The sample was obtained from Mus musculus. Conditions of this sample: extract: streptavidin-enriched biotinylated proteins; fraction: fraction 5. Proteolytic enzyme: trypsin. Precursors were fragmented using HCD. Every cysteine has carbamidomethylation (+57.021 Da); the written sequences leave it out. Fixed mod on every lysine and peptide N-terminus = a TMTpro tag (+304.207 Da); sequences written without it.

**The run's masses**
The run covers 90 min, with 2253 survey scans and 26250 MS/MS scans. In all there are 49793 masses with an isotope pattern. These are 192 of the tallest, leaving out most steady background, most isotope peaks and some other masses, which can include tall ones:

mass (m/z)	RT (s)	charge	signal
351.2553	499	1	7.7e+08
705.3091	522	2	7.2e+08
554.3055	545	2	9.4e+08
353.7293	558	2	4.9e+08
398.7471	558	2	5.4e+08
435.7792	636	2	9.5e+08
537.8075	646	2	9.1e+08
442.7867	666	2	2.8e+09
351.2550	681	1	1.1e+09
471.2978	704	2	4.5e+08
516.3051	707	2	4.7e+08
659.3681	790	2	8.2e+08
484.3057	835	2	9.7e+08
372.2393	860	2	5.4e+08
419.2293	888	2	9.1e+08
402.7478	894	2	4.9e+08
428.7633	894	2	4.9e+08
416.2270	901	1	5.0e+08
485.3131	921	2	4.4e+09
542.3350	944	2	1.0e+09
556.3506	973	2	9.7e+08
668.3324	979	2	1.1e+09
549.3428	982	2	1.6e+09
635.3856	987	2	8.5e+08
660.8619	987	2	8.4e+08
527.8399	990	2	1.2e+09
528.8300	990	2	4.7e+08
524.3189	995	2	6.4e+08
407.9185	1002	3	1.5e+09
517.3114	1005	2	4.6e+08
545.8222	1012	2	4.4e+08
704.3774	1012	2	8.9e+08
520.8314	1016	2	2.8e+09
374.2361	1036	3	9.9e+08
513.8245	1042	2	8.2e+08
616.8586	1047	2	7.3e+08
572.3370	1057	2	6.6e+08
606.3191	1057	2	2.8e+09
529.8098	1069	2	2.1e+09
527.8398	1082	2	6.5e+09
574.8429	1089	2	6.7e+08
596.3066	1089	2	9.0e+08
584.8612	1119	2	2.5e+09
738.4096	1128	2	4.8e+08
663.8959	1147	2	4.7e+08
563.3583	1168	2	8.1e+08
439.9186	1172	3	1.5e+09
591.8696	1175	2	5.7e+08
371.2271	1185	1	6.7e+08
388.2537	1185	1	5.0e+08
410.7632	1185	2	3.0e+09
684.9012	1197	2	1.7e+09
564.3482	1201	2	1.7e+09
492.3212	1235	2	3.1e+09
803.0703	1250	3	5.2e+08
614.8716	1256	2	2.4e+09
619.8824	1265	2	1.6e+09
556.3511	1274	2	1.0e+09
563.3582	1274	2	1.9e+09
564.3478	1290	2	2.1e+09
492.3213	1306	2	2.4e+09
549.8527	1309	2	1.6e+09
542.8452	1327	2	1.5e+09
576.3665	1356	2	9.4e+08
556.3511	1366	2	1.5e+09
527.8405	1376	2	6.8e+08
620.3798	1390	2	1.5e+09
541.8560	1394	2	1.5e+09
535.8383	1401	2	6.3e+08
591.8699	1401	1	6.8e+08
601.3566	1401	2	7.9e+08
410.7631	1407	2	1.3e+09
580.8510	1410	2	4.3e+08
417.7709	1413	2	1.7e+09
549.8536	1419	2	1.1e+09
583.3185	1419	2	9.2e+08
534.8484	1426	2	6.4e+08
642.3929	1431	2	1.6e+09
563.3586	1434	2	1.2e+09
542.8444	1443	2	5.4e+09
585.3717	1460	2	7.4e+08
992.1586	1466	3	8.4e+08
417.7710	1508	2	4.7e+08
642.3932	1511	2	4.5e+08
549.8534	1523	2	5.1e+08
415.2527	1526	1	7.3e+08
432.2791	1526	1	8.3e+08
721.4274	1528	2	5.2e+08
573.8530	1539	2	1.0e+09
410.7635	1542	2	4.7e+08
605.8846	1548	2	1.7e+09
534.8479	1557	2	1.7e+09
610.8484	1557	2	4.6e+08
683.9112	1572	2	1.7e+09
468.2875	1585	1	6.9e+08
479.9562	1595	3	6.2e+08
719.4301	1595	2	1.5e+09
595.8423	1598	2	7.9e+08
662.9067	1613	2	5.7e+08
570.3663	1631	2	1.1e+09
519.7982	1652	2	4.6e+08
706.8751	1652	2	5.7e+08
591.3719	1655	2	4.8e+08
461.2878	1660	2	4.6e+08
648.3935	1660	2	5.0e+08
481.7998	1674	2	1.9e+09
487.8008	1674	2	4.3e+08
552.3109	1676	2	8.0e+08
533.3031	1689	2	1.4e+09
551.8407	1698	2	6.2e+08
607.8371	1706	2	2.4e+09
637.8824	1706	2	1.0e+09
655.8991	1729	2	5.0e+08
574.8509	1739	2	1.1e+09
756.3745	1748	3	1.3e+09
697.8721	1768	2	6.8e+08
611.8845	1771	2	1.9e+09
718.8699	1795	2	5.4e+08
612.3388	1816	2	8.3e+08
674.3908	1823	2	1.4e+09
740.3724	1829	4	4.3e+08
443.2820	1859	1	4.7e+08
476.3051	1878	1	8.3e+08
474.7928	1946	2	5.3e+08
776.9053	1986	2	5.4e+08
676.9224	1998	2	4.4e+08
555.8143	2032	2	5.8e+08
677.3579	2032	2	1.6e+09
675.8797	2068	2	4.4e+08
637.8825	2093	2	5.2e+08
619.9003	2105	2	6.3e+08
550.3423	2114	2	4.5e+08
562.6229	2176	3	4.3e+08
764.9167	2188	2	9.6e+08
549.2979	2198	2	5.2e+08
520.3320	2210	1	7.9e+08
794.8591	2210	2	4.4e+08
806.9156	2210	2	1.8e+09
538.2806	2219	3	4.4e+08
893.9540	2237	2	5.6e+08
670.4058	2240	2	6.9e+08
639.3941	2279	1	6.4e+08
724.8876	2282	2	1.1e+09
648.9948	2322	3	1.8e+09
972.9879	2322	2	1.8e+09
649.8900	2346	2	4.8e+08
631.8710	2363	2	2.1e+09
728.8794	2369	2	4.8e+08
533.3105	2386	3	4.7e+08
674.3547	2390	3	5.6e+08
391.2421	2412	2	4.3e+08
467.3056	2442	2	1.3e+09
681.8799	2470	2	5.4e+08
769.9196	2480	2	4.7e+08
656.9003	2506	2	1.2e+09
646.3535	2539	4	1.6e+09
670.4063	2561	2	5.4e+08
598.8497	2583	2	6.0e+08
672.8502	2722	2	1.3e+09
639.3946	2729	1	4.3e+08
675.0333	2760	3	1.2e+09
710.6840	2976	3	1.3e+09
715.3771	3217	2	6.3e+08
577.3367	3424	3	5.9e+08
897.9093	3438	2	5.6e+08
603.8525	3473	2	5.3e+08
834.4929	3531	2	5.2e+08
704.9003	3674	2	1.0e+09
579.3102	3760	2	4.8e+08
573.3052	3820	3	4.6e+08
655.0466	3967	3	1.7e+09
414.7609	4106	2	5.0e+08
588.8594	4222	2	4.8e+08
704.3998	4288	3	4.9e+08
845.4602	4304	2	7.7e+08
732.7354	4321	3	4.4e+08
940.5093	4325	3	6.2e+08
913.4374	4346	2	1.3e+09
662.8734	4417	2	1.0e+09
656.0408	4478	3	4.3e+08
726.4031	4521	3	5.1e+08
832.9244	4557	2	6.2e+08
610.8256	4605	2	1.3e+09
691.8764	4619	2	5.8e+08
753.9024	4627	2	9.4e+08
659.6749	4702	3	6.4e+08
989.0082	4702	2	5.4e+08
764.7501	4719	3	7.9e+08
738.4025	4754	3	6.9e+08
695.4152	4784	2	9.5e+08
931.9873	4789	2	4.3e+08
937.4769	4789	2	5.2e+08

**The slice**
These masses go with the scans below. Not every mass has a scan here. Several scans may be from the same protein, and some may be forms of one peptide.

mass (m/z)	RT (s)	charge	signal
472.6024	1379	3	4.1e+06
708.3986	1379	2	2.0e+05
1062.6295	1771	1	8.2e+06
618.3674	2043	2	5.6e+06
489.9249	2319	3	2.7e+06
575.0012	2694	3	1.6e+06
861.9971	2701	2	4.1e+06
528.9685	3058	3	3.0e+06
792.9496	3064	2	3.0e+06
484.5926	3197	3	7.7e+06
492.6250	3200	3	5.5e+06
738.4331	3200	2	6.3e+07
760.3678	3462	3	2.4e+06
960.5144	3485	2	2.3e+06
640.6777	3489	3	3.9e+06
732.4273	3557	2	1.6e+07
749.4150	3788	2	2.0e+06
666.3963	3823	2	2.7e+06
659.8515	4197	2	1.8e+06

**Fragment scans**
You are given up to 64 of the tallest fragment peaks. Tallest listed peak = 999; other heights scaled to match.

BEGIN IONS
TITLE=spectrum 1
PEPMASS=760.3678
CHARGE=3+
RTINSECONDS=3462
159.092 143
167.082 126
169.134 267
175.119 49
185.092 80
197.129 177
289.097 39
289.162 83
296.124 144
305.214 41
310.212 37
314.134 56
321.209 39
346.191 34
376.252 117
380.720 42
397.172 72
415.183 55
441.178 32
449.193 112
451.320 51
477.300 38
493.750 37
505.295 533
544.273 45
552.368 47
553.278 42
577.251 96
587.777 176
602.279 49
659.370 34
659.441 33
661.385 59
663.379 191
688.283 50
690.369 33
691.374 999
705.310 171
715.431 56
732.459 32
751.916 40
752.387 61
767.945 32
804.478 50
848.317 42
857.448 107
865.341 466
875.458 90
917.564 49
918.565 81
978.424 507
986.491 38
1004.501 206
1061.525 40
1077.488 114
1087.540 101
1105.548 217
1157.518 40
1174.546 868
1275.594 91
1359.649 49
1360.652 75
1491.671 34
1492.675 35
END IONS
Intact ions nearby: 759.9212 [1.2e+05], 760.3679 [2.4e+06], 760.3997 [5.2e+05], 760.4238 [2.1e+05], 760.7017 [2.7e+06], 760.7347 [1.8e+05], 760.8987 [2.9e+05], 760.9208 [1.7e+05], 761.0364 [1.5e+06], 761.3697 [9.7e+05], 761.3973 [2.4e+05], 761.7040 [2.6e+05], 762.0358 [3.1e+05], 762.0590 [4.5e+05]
Labelled peaks: 159.092 is imm(W), 167.082 is int(PS-H2O), 169.134 is int(PV-CO), 175.119 is y1, 185.092 is int(PS), 197.129 is int(PV), 289.097 is int(CQ), 289.162 is y3, 296.124 is int(PSE-H2O), 305.214 is cleaved tag, 310.212 is int(PVL), 314.134 is int(PSE), 376.252 is b1, 415.183 is int(PSET), 449.193 is y4, 477.300 is a2, 505.295 is b2, 577.251 is y5, 587.777 is y10^2+, 663.379 is a3, 688.283 is y6-NH3, 691.374 is b3, 705.310 is y6, 848.317 is y7-NH3, 857.448 is b5-H2O, 865.341 is y7, 875.458 is b5, 978.424 is y8, 986.491 is b6-H2O, 1004.501 is b6, 1077.488 is y9, 1087.540 is b7-H2O, 1105.548 is b7, 1157.518 is y10-NH3, 1174.546 is y10, 1275.594 is y11, 1491.671 is y13, 1492.675 is y13 13C
Match: AEWPSETPVLCQQCGGR - almost certain, 99%

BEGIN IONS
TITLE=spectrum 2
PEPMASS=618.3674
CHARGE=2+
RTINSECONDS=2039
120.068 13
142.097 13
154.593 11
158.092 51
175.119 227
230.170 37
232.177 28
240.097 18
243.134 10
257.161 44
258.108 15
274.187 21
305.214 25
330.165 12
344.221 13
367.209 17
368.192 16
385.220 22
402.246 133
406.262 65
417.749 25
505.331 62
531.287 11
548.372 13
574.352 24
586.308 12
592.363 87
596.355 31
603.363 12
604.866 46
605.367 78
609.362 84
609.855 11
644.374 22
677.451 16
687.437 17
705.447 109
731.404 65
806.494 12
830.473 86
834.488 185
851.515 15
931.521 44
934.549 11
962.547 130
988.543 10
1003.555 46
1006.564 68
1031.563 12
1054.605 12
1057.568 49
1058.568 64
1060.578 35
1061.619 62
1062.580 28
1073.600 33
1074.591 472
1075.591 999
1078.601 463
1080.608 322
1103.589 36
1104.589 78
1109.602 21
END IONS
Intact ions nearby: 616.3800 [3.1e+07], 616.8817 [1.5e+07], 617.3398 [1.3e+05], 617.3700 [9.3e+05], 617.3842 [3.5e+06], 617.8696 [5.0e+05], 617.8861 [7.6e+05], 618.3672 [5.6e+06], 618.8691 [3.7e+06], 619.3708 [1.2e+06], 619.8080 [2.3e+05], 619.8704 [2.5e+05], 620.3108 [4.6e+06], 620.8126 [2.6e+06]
Labelled peaks: 158.092 is y1-NH3, 175.119 is y1, 257.161 is y2-NH3, 274.187 is y2, 305.214 is cleaved tag, 330.165 is int(SLE), 385.220 is y3-NH3, 402.246 is y3, 406.262 is b1, 505.331 is b2, 531.287 is y4, 574.352 is b3-H2O, 592.363 is b3, 609.362 is p-H2O^2+, 609.855 is p-NH3^2+, 644.374 is y5, 677.451 is a4, 687.437 is b4-H2O, 705.447 is b4, 731.404 is y6, 806.494 is a5, 830.473 is y7, 834.488 is b5, 934.549 is a6, 962.547 is b6, 1061.619 is b7
Match: TVSLEQVR - almost certain, 99%

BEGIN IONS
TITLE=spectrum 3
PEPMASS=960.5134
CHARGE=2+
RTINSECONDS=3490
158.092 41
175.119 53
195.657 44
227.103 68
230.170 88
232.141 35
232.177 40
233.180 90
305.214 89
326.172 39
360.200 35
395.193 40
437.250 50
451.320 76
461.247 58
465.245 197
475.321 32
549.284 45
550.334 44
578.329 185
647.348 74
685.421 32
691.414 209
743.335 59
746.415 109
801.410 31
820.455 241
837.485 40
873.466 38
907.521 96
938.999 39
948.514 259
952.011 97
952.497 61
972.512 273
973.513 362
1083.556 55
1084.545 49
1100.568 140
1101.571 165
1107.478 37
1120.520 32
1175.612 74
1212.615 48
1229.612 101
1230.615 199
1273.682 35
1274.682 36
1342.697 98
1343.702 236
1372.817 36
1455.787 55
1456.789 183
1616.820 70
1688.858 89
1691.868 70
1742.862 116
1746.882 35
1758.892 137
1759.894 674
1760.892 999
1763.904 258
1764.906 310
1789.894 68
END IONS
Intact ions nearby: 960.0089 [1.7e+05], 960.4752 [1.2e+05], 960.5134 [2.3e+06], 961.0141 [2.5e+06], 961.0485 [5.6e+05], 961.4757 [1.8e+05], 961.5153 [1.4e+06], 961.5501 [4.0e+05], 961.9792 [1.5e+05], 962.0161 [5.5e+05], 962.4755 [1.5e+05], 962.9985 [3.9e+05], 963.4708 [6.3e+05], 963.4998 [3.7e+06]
Labelled peaks: 158.092 is y1-NH3, 175.119 is y1, 232.141 is y2, 305.214 is cleaved tag, 326.172 is int(PEV), 360.200 is y4, 437.250 is a1, 461.247 is y5, 465.245 is b1, 550.334 is a2, 578.329 is b2, 647.348 is y7, 691.414 is b3, 746.415 is y8, 820.455 is b4, 948.514 is b5, 972.512 is y10, 1100.568 is y11, 1101.571 is y11 13C, 1229.612 is y12, 1273.682 is b8, 1274.682 is b8 13C, 1342.697 is y13, 1455.787 is y14
Match: CLLEQPEVSVTGAGR - almost certain, 99%

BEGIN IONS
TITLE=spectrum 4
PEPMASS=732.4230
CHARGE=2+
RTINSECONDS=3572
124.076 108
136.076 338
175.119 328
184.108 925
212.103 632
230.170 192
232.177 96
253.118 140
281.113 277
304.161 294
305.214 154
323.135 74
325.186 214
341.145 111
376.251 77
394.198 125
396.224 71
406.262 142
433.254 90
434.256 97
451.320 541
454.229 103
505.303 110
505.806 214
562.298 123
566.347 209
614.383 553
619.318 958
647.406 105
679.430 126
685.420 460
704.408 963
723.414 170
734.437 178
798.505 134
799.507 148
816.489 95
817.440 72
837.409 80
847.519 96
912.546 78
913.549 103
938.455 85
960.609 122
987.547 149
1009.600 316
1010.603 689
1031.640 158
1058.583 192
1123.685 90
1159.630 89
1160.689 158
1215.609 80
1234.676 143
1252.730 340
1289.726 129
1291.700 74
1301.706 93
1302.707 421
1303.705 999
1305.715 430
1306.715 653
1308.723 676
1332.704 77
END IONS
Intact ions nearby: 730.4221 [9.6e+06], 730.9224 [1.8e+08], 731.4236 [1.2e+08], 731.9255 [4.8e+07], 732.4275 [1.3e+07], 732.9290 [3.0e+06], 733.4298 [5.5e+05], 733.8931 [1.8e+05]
Labelled peaks: 175.119 is y1, 304.161 is y2, 305.214 is cleaved tag, 406.262 is b1, 647.406 is b4, 723.414 is p-H2O^2+, 734.437 is b5, 817.440 is y7, 847.519 is b6, 960.609 is b7, 987.547 is y9, 1031.640 is b8, 1058.583 is y10, 1160.689 is b9, 1289.726 is b10
Match: TAGLSLLAEER - highly likely, 90%

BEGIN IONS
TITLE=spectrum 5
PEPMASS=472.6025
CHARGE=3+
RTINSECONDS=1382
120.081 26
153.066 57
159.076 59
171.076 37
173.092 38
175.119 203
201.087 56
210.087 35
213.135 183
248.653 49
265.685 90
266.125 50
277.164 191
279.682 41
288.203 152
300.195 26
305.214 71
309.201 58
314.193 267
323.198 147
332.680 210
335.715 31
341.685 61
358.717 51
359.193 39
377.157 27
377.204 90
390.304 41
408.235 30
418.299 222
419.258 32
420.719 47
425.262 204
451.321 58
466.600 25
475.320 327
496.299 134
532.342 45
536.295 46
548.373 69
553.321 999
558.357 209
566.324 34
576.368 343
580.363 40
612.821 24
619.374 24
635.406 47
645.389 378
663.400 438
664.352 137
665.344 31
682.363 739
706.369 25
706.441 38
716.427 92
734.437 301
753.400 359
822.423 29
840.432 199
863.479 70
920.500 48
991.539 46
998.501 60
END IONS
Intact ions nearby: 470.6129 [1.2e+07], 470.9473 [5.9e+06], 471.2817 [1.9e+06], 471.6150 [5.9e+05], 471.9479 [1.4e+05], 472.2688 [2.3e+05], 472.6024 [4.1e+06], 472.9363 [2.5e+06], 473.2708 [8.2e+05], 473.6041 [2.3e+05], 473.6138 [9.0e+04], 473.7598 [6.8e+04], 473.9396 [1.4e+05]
Labelled peaks: 159.076 is int(GT), 173.092 is int(AE-CO), 175.119 is y1, 201.087 is int(AE), 213.135 is y3^2+, 248.653 is y4^2+, 266.125 is int(GAH), 277.164 is y5^2+, 288.203 is y2, 305.214 is cleaved tag, 332.680 is y6-H2O^2+, 341.685 is y6^2+, 377.204 is y7^2+, 390.304 is a1, 408.235 is y3-NH3, 418.299 is b1, 420.719 is y8^2+, 425.262 is y3, 466.600 is p-H2O^3+, 475.320 is b2, 496.299 is y4, 536.295 is y5-NH3, 548.373 is a3, 553.321 is y5, 558.357 is b3-H2O, 576.368 is b3, 635.406 is a4, 645.389 is b4-H2O, 663.400 is b4, 664.352 is y6-H2O, 682.363 is y6, 706.441 is a5, 716.427 is b5-H2O, 734.437 is b5, 753.400 is y7, 822.423 is y8-H2O, 840.432 is y8, 863.479 is b6, 920.500 is b7, 991.539 is b8, 998.501 is y10
Match: LGTSAEGAHLR - almost certain, 99%

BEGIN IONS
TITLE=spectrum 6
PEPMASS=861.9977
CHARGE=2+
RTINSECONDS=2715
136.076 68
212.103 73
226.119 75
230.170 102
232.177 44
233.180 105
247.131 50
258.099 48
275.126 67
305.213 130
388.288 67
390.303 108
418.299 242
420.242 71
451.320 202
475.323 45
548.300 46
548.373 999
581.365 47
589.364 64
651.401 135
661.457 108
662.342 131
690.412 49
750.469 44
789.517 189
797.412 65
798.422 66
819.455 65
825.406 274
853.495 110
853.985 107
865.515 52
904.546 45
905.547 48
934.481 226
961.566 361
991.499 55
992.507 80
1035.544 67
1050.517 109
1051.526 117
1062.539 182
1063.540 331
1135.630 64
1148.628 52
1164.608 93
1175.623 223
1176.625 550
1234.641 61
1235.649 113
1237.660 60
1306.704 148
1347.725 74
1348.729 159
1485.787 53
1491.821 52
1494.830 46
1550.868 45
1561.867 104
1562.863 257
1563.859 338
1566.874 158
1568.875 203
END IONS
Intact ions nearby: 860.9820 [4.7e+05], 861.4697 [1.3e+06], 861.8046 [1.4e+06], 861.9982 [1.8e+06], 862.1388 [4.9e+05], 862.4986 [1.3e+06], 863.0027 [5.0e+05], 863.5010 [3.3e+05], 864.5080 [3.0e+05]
Labelled peaks: 305.213 is cleaved tag, 390.303 is a1, 418.299 is b1, 451.320 is y1, 475.323 is b2, 548.373 is y2, 589.364 is b3, 661.457 is y3, 690.412 is b4, 789.517 is y5, 819.455 is b5, 904.546 is y6, 905.547 is y6 13C, 934.481 is b6, 991.499 is b7, 1062.539 is b8, 1175.623 is b9
Match: IGNTEDGALPK - almost certain, 99%
Further peaks fit a co-eluting peptide: DQNYPGAIAIHHPNVAEK [z=3] - 548.300 is b2, 651.401 is y3, 662.342 is b3, 750.469 is y4, 825.406 is b4, 961.566 is y6, 1050.517 is b7, 1234.641 is b9, 1347.725 is b10

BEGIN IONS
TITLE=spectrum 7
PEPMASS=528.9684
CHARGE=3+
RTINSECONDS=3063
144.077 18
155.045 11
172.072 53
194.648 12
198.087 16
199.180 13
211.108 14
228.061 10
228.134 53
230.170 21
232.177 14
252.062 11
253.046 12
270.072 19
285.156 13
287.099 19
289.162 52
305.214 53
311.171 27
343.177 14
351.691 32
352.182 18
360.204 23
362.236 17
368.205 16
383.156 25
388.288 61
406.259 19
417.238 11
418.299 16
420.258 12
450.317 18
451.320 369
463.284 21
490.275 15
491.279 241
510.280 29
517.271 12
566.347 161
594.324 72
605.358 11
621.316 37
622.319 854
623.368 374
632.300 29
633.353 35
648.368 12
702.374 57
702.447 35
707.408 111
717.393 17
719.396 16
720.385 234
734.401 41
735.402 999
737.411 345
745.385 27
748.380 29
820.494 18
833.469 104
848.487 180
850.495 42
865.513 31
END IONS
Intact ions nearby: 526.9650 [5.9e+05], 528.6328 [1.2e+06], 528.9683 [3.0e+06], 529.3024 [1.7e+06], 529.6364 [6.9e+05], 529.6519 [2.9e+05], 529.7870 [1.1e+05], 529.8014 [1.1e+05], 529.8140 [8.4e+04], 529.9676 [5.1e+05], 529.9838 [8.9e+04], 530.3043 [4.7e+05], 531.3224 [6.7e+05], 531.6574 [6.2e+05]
Labelled peaks: 144.077 is int(NG-CO), 172.072 is int(NG), 228.134 is int(LN), 285.156 is int(LNG), 287.099 is int(NGD), 305.214 is cleaved tag, 360.204 is y4-H2O^2+, 362.236 is b1, 417.238 is y5-NH3^2+, 451.320 is y1, 463.284 is a2, 491.279 is b2, 566.347 is y2, 594.324 is a3, 605.358 is y3-H2O, 622.319 is b3, 623.368 is y3, 707.408 is a4, 717.393 is b4-H2O, 719.396 is y4-H2O, 720.385 is y4-NH3, 735.402 is b4, 737.411 is y4, 820.494 is a5, 833.469 is y5-NH3, 848.487 is b5, 850.495 is y5
Match: GEMLLNGDK - almost certain, 99%

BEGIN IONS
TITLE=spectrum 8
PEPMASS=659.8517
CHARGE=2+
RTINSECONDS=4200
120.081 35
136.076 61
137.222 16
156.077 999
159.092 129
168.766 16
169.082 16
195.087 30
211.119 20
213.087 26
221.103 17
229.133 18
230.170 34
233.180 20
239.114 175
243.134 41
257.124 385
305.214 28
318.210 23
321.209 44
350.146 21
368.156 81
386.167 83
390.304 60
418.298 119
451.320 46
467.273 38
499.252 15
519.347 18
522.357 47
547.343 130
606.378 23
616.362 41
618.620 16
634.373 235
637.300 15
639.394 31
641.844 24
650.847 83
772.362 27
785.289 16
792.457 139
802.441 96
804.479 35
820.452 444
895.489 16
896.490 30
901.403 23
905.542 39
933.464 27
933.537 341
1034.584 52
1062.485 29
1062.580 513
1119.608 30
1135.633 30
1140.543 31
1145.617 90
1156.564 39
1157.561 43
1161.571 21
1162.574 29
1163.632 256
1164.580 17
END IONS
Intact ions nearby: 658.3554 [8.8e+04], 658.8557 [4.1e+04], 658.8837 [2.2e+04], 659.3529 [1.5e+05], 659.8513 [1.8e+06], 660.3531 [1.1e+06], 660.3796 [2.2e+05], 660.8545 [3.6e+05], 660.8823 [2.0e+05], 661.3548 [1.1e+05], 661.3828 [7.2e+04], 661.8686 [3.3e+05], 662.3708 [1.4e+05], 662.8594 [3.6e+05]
Labelled peaks: 156.077 is y1, 159.092 is imm(W), 239.114 is y2-H2O, 243.134 is int(LE), 257.124 is y2, 305.214 is cleaved tag, 368.156 is y3-H2O, 386.167 is y3, 390.304 is a1, 418.298 is b1, 499.252 is y4, 519.347 is a2, 547.343 is b2, 606.378 is a3, 616.362 is b3-H2O, 634.373 is b3, 650.847 is p-H2O^2+, 772.362 is y6, 792.457 is a4, 802.441 is b4-H2O, 820.452 is b4, 901.403 is y7, 905.542 is a5, 933.537 is b5, 1034.584 is a6, 1062.580 is b6, 1135.633 is a7, 1145.617 is b7-H2O, 1163.632 is b7
Match: IESWLETH - almost certain, 99%

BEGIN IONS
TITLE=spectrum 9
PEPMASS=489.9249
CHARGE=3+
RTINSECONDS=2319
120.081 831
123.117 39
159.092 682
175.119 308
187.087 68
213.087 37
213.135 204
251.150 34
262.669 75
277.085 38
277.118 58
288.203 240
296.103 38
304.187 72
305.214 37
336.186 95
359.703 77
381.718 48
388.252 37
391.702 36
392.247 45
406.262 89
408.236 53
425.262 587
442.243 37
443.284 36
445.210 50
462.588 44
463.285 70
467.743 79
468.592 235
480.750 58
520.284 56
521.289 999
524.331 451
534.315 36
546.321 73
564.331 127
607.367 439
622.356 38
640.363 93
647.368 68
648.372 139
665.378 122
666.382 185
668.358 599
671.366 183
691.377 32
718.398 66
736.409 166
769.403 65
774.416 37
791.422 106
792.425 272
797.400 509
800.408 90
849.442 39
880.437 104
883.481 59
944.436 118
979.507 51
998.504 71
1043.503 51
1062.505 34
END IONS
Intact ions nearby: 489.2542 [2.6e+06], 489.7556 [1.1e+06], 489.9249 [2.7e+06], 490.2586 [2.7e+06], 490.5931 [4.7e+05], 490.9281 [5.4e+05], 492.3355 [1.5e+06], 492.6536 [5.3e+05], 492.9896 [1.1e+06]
Labelled peaks: 120.081 is imm(F), 175.119 is y1, 213.135 is y3^2+, 251.150 is int(HL), 262.669 is y4^2+, 277.085 is int(EM[Oxidation]), 277.118 is int(FE), 288.203 is y2, 304.187 is y5-CH4SO^2+, 305.214 is cleaved tag, 336.186 is y5^2+, 391.702 is y6-H2O^2+, 406.262 is b1, 408.236 is y3-NH3, 425.262 is y3, 468.592 is p-CH4SO^3+, 521.289 is b2, 524.331 is y4, 607.367 is y5-CH4SO, 640.363 is a3, 668.358 is b3, 671.366 is y5, 736.409 is y6-CH4SO, 769.403 is a4, 797.400 is b4, 800.408 is y6, 880.437 is b5-CH4SO, 883.481 is y7-CH4SO, 944.436 is b5, 979.507 is b6-CH4SO, 998.504 is y8-CH4SO, 1043.503 is b6, 1062.505 is y8
Match: TDFEM[Oxidation]VHLR - almost certain, 99%

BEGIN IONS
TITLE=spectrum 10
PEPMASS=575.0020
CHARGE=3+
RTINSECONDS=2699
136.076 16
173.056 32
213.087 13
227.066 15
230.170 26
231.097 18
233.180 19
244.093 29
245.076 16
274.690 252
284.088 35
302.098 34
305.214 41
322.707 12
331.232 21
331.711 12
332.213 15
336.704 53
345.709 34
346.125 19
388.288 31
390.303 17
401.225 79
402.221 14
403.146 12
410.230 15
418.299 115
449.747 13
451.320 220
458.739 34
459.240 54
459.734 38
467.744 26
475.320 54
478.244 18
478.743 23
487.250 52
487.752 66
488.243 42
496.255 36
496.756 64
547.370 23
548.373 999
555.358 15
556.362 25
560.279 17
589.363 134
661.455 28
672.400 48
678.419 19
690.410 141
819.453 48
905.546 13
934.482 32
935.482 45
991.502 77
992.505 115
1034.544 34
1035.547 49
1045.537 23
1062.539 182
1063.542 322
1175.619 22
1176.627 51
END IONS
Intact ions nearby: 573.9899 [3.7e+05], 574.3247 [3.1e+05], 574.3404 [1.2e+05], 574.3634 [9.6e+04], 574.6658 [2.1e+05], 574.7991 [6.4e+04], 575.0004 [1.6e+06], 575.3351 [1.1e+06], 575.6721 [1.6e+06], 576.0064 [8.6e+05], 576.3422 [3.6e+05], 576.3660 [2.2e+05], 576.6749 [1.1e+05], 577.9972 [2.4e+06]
Same neutral mass as scan 6, in a different charge state and at about the same time. The peaks in common include scan 6's b5, b6, b7, b8, b9, y1, y2 and y3.
Labelled peaks: 173.056 is int(DG), 213.087 is int(TE-H2O), 227.066 is int(ED-H2O), 231.097 is int(TE), 244.093 is int(DGA), 245.076 is int(ED), 274.690 is y2^2+, 284.088 is int(EDG-H2O), 302.098 is int(EDG), 305.214 is cleaved tag, 331.232 is y3^2+, 346.125 is int(TED), 390.303 is a1, 403.146 is int(TEDG), 418.299 is b1, 451.320 is y1, 475.320 is b2, 548.373 is y2, 589.363 is b3, 661.455 is y3, 672.400 is b4-H2O, 690.410 is b4, 819.453 is b5, 934.482 is b6, 991.502 is b7, 1034.544 is a8, 1062.539 is b8, 1175.619 is b9
Match: IGNTEDGALPK - almost certain, 99%

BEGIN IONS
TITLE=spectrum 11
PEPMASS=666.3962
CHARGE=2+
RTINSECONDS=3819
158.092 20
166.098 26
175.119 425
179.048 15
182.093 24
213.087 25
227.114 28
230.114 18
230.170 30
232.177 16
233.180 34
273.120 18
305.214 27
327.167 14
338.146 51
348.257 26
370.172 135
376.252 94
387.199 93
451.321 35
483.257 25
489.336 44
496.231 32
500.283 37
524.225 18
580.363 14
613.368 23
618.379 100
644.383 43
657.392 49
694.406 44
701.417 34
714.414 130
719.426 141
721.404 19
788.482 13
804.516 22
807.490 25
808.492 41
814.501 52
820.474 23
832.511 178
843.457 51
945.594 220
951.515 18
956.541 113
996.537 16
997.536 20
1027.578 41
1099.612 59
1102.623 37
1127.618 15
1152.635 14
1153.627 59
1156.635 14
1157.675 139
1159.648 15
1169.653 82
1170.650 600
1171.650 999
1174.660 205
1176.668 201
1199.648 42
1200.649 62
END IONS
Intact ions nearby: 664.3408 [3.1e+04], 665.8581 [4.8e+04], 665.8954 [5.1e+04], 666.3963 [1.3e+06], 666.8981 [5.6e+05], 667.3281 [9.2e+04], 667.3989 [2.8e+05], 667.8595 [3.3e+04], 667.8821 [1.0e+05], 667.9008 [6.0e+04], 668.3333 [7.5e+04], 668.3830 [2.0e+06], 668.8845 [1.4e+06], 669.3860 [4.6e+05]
Labelled peaks: 158.092 is y1-NH3, 175.119 is y1, 213.087 is int(PD), 273.120 is y2-NH3, 305.214 is cleaved tag, 348.257 is a1, 370.172 is y3-NH3, 376.252 is b1, 387.199 is y3, 483.257 is y4-NH3, 489.336 is b2, 500.283 is y4, 613.368 is y5, 618.379 is b3, 657.392 is p-H2O^2+, 701.417 is b4-H2O, 714.414 is y6, 719.426 is b4, 804.516 is a5, 814.501 is b5-H2O, 832.511 is b5, 843.457 is y7, 945.594 is b6, 956.541 is y8, 1157.675 is b8
Match: ALETILPDR - almost certain, 99%

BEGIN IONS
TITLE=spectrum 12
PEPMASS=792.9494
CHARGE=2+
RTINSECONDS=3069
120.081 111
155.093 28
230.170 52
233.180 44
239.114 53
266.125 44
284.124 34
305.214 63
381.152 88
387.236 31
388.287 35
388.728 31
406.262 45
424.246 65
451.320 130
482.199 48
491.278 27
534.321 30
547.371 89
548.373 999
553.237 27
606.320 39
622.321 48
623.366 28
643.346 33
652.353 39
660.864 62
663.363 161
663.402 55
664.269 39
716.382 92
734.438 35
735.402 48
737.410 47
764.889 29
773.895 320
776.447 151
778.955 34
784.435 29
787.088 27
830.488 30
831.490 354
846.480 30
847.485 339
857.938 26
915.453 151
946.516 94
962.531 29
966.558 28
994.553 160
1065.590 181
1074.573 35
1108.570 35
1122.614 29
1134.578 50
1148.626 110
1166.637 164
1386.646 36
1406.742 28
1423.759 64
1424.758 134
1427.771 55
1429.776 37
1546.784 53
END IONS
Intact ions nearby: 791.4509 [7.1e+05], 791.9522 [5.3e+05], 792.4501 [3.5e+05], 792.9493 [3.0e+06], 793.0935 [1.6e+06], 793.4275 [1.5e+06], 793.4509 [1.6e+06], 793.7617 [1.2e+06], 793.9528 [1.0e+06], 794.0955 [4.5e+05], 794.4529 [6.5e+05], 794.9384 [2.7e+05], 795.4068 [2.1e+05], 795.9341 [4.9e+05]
The same neutral mass as scan 7, in a different charge state and at about the same time. Shared peaks include scan 7's b2, b3, b4, y1, y3 and y4.
Labelled peaks: 305.214 is cleaved tag, 451.320 is y1, 491.278 is b2, 622.321 is b3, 623.366 is y3, 735.402 is b4, 737.410 is y4, 784.435 is p-NH3^2+, 962.531 is b6, 1134.578 is b8
Match: GEMLLNGDK - highly likely, 90%

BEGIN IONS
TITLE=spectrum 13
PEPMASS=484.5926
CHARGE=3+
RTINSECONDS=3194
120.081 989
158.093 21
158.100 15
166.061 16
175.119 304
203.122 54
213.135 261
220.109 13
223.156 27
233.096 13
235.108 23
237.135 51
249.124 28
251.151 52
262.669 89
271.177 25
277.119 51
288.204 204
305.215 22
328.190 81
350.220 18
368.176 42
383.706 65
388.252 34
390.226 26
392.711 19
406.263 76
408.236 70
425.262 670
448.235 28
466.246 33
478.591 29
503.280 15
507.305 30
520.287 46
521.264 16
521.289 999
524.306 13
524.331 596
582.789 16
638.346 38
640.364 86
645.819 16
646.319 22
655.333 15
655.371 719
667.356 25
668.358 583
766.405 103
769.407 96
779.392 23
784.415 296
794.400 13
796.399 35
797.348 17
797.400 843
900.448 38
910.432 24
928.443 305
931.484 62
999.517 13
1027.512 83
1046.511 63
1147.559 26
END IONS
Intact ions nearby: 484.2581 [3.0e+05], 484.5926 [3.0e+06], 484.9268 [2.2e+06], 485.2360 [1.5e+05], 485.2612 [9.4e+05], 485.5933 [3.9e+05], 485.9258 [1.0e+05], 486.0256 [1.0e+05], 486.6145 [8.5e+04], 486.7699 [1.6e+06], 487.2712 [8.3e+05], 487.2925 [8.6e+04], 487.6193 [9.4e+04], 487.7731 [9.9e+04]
Relative to scan 9, the neutral mass is about 16.00 Da lighter. Recurring here: that scan's b3, b4, y1, y2, y3, y3^2+, y4 and y4^2+. Moved by the same mass, divided by the ion's charge: scan 9's b5 to 928.443, b6 to 1027.512, y5 to 655.371, y5^2+ to 328.190, y6 to 784.415.
Labelled peaks: 120.081 is imm(F), 158.093 is y1-NH3, 175.119 is y1, 213.135 is y3^2+, 223.156 is int(HL-CO), 237.135 is int(VH), 249.124 is int(FE-CO), 251.151 is int(HL), 262.669 is y4^2+, 271.177 is y2-NH3, 277.119 is int(FE), 288.204 is y2, 305.215 is cleaved tag, 328.190 is y5^2+, 350.220 is int(VHL), 368.176 is int(MVH), 383.706 is y6-H2O^2+, 392.711 is y6^2+, 406.263 is b1, 408.236 is y3-NH3, 425.262 is y3, 466.246 is y7^2+, 478.591 is p-H2O^3+, 503.280 is b2-H2O, 507.305 is y4-NH3, 521.289 is b2, 524.331 is y4, 582.789 is b7^2+, 638.346 is y5-NH3, 640.364 is a3, 655.371 is y5, 668.358 is b3, 766.405 is y6-H2O, 769.407 is a4, 779.392 is b4-H2O, 784.415 is y6, 797.400 is b4, 900.448 is a5, 910.432 is b5-H2O, 928.443 is b5, 931.484 is y7, 999.517 is a6, 1027.512 is b6, 1046.511 is y8
Match: TDFEMVHLR - almost certain, 99%

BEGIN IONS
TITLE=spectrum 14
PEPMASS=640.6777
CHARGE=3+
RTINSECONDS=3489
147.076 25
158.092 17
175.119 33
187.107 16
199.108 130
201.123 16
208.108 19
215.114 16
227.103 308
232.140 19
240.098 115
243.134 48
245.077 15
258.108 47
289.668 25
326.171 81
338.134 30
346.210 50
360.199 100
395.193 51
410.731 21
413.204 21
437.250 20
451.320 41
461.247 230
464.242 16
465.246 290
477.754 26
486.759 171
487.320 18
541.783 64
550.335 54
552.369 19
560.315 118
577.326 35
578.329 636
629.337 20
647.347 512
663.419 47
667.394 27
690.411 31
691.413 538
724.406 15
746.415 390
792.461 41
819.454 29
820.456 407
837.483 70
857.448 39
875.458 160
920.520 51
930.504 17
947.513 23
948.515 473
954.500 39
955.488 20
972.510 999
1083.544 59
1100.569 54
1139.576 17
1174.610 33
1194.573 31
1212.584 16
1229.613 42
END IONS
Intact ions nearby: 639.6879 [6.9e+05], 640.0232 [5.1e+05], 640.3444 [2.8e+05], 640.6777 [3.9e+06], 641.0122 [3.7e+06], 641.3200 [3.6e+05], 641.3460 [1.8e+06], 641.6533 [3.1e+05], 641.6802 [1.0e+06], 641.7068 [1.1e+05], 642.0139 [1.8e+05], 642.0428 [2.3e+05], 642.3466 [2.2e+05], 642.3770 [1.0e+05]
Same neutral mass as scan 3, at another charge and at about the same time. The peaks in common include that scan's y2, y4, y5, y7, y8, y10, y11 and y12.
Labelled peaks: 158.092 is y1-NH3, 175.119 is y1, 187.107 is int(VS), 199.108 is int(PE-CO), 201.123 is int(VT), 215.114 is y2-NH3, 227.103 is int(PE), 232.140 is y2, 240.098 is int(EQ-H2O), 243.134 is int(LE), 258.108 is int(EQ), 326.171 is int(PEV), 360.199 is y4, 413.204 is int(PEVS), 437.250 is a1, 461.247 is y5, 465.246 is b1, 477.754 is y10-H2O^2+, 486.759 is y10^2+, 541.783 is y11-H2O^2+, 550.335 is a2, 560.315 is y6, 578.329 is b2, 629.337 is y7-H2O, 647.347 is y7, 663.419 is a3, 691.413 is b3, 746.415 is y8, 792.461 is a4, 820.456 is b4, 857.448 is y9-H2O, 875.458 is y9, 920.520 is a5, 930.504 is b5-H2O, 948.515 is b5, 954.500 is y10-H2O, 955.488 is y10-NH3, 972.510 is y10, 1083.544 is y11-NH3, 1100.569 is y11, 1174.610 is b7, 1212.584 is y12-NH3, 1229.613 is y12
Match: CLLEQPEVSVTGAGR - almost certain, 99%

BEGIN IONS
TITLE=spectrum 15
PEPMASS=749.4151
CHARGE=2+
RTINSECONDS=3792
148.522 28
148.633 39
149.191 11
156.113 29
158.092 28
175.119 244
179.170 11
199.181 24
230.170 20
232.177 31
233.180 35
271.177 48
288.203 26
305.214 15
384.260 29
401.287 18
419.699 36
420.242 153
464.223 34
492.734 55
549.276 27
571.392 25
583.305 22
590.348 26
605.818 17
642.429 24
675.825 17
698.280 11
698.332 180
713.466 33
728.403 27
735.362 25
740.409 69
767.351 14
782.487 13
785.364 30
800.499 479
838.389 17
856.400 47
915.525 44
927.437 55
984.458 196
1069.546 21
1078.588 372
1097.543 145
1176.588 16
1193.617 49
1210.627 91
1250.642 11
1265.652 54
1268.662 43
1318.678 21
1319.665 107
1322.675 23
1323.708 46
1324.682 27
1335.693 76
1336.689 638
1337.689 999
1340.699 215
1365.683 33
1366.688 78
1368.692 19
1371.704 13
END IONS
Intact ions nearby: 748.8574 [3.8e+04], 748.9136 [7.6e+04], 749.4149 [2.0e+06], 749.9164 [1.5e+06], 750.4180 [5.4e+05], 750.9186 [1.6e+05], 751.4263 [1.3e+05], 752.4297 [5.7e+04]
Labelled peaks: 158.092 is y1-NH3, 175.119 is y1, 271.177 is y2-NH3, 288.203 is y2, 305.214 is cleaved tag, 384.260 is y3-NH3, 401.287 is y3, 420.242 is b1, 571.392 is y5, 583.305 is b2, 642.429 is y6, 698.332 is b3, 713.466 is y7, 740.409 is p-H2O^2+, 767.351 is b4-H2O, 782.487 is y8-H2O, 785.364 is b4, 800.499 is y8, 838.389 is b5-H2O, 856.400 is b5, 915.525 is y9, 927.437 is b6, 984.458 is b7, 1069.546 is a8, 1078.588 is y10, 1097.543 is b8, 1210.627 is b9, 1323.708 is b10
Match: DYDSAAGLLIR - almost certain, 99%

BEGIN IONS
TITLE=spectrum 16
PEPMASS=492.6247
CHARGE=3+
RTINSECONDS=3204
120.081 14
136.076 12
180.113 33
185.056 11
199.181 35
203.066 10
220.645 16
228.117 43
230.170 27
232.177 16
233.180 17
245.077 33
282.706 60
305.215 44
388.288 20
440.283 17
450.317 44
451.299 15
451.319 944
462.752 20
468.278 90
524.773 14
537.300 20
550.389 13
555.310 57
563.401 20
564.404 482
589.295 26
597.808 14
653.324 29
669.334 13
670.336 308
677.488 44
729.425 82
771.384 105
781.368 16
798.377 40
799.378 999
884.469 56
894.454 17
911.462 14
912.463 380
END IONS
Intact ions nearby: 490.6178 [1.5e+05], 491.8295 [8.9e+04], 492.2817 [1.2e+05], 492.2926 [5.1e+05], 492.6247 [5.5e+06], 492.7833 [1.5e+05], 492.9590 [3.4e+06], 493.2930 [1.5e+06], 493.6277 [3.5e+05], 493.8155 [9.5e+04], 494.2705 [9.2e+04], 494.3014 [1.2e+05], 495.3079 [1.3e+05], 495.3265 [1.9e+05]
Labelled peaks: 136.076 is imm(Y), 185.056 is int(SD-H2O), 203.066 is int(SD), 245.077 is int(DE), 282.706 is y2^2+, 305.215 is cleaved tag, 440.283 is a1, 451.319 is y1, 468.278 is b1, 537.300 is b2-H2O, 555.310 is b2, 564.404 is y2, 670.336 is b3, 677.488 is y3, 771.384 is a4, 781.368 is b4-H2O, 799.378 is b4, 884.469 is a5, 894.454 is b5-H2O, 912.463 is b5
Match: YSDELLK - almost certain, 98%

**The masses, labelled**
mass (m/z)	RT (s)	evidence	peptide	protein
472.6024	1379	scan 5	LGTSAEGAHLR	Rab3gap1
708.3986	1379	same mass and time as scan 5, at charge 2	LGTSAEGAHLR	Rab3gap1
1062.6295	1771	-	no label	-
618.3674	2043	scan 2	TVSLEQVR	QNG1
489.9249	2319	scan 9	TDFEM[Oxidation]VHLR	Rab3gap1
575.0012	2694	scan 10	IGNTEDGALPK	Ube2o
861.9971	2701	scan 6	IGNTEDGALPK	Ube2o
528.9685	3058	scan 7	GEMLLNGDK	QNG1
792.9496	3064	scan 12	GEMLLNGDK	QNG1
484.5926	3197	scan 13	TDFEMVHLR	Rab3gap1
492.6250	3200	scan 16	YSDELLK	QNG1
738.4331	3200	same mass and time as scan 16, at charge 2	YSDELLK	QNG1
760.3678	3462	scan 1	AEWPSETPVLCQQCGGR	Ube2o
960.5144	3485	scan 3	CLLEQPEVSVTGAGR	Rab3gap1
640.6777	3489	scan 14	CLLEQPEVSVTGAGR	Rab3gap1
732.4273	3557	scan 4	TAGLSLLAEER	Ntmt1
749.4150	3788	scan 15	DYDSAAGLLIR	a variant or close relative of Ralgapb
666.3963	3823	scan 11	ALETILPDR	Ralgapb
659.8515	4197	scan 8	IESWLETH	Ube2o

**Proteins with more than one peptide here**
- Scans 1, 6, 8 and 10: 3 peptides of (E3-independent) E2 ubiquitin-conjugating enzyme UBE2O (Ube2o, Q6ZPJ3). These scans cover residues 657-667, 897-913 and 1139-1146 of its 1288 residues.
- Scans 2, 7, 12 and 16: 3 peptides of Queuosine 5'-phosphate N-glycosylase/hydrolase (QNG1, G3X8U3). These scans cover residues 122-129, 252-258 and 263-271 of its 338 residues.
- Scans 3, 5, 9, 13 and 14: 3 peptides of Rab3 GTPase-activating protein catalytic subunit (Rab3gap1, Q80UJ7). These scans cover residues 188-196, 661-671 and 873-887 of its 981 residues.
- Scans 11 and 15: 2 peptides of Ral GTPase-activating protein subunit beta (Ralgapb, Q8BQZ4) or of its close relatives.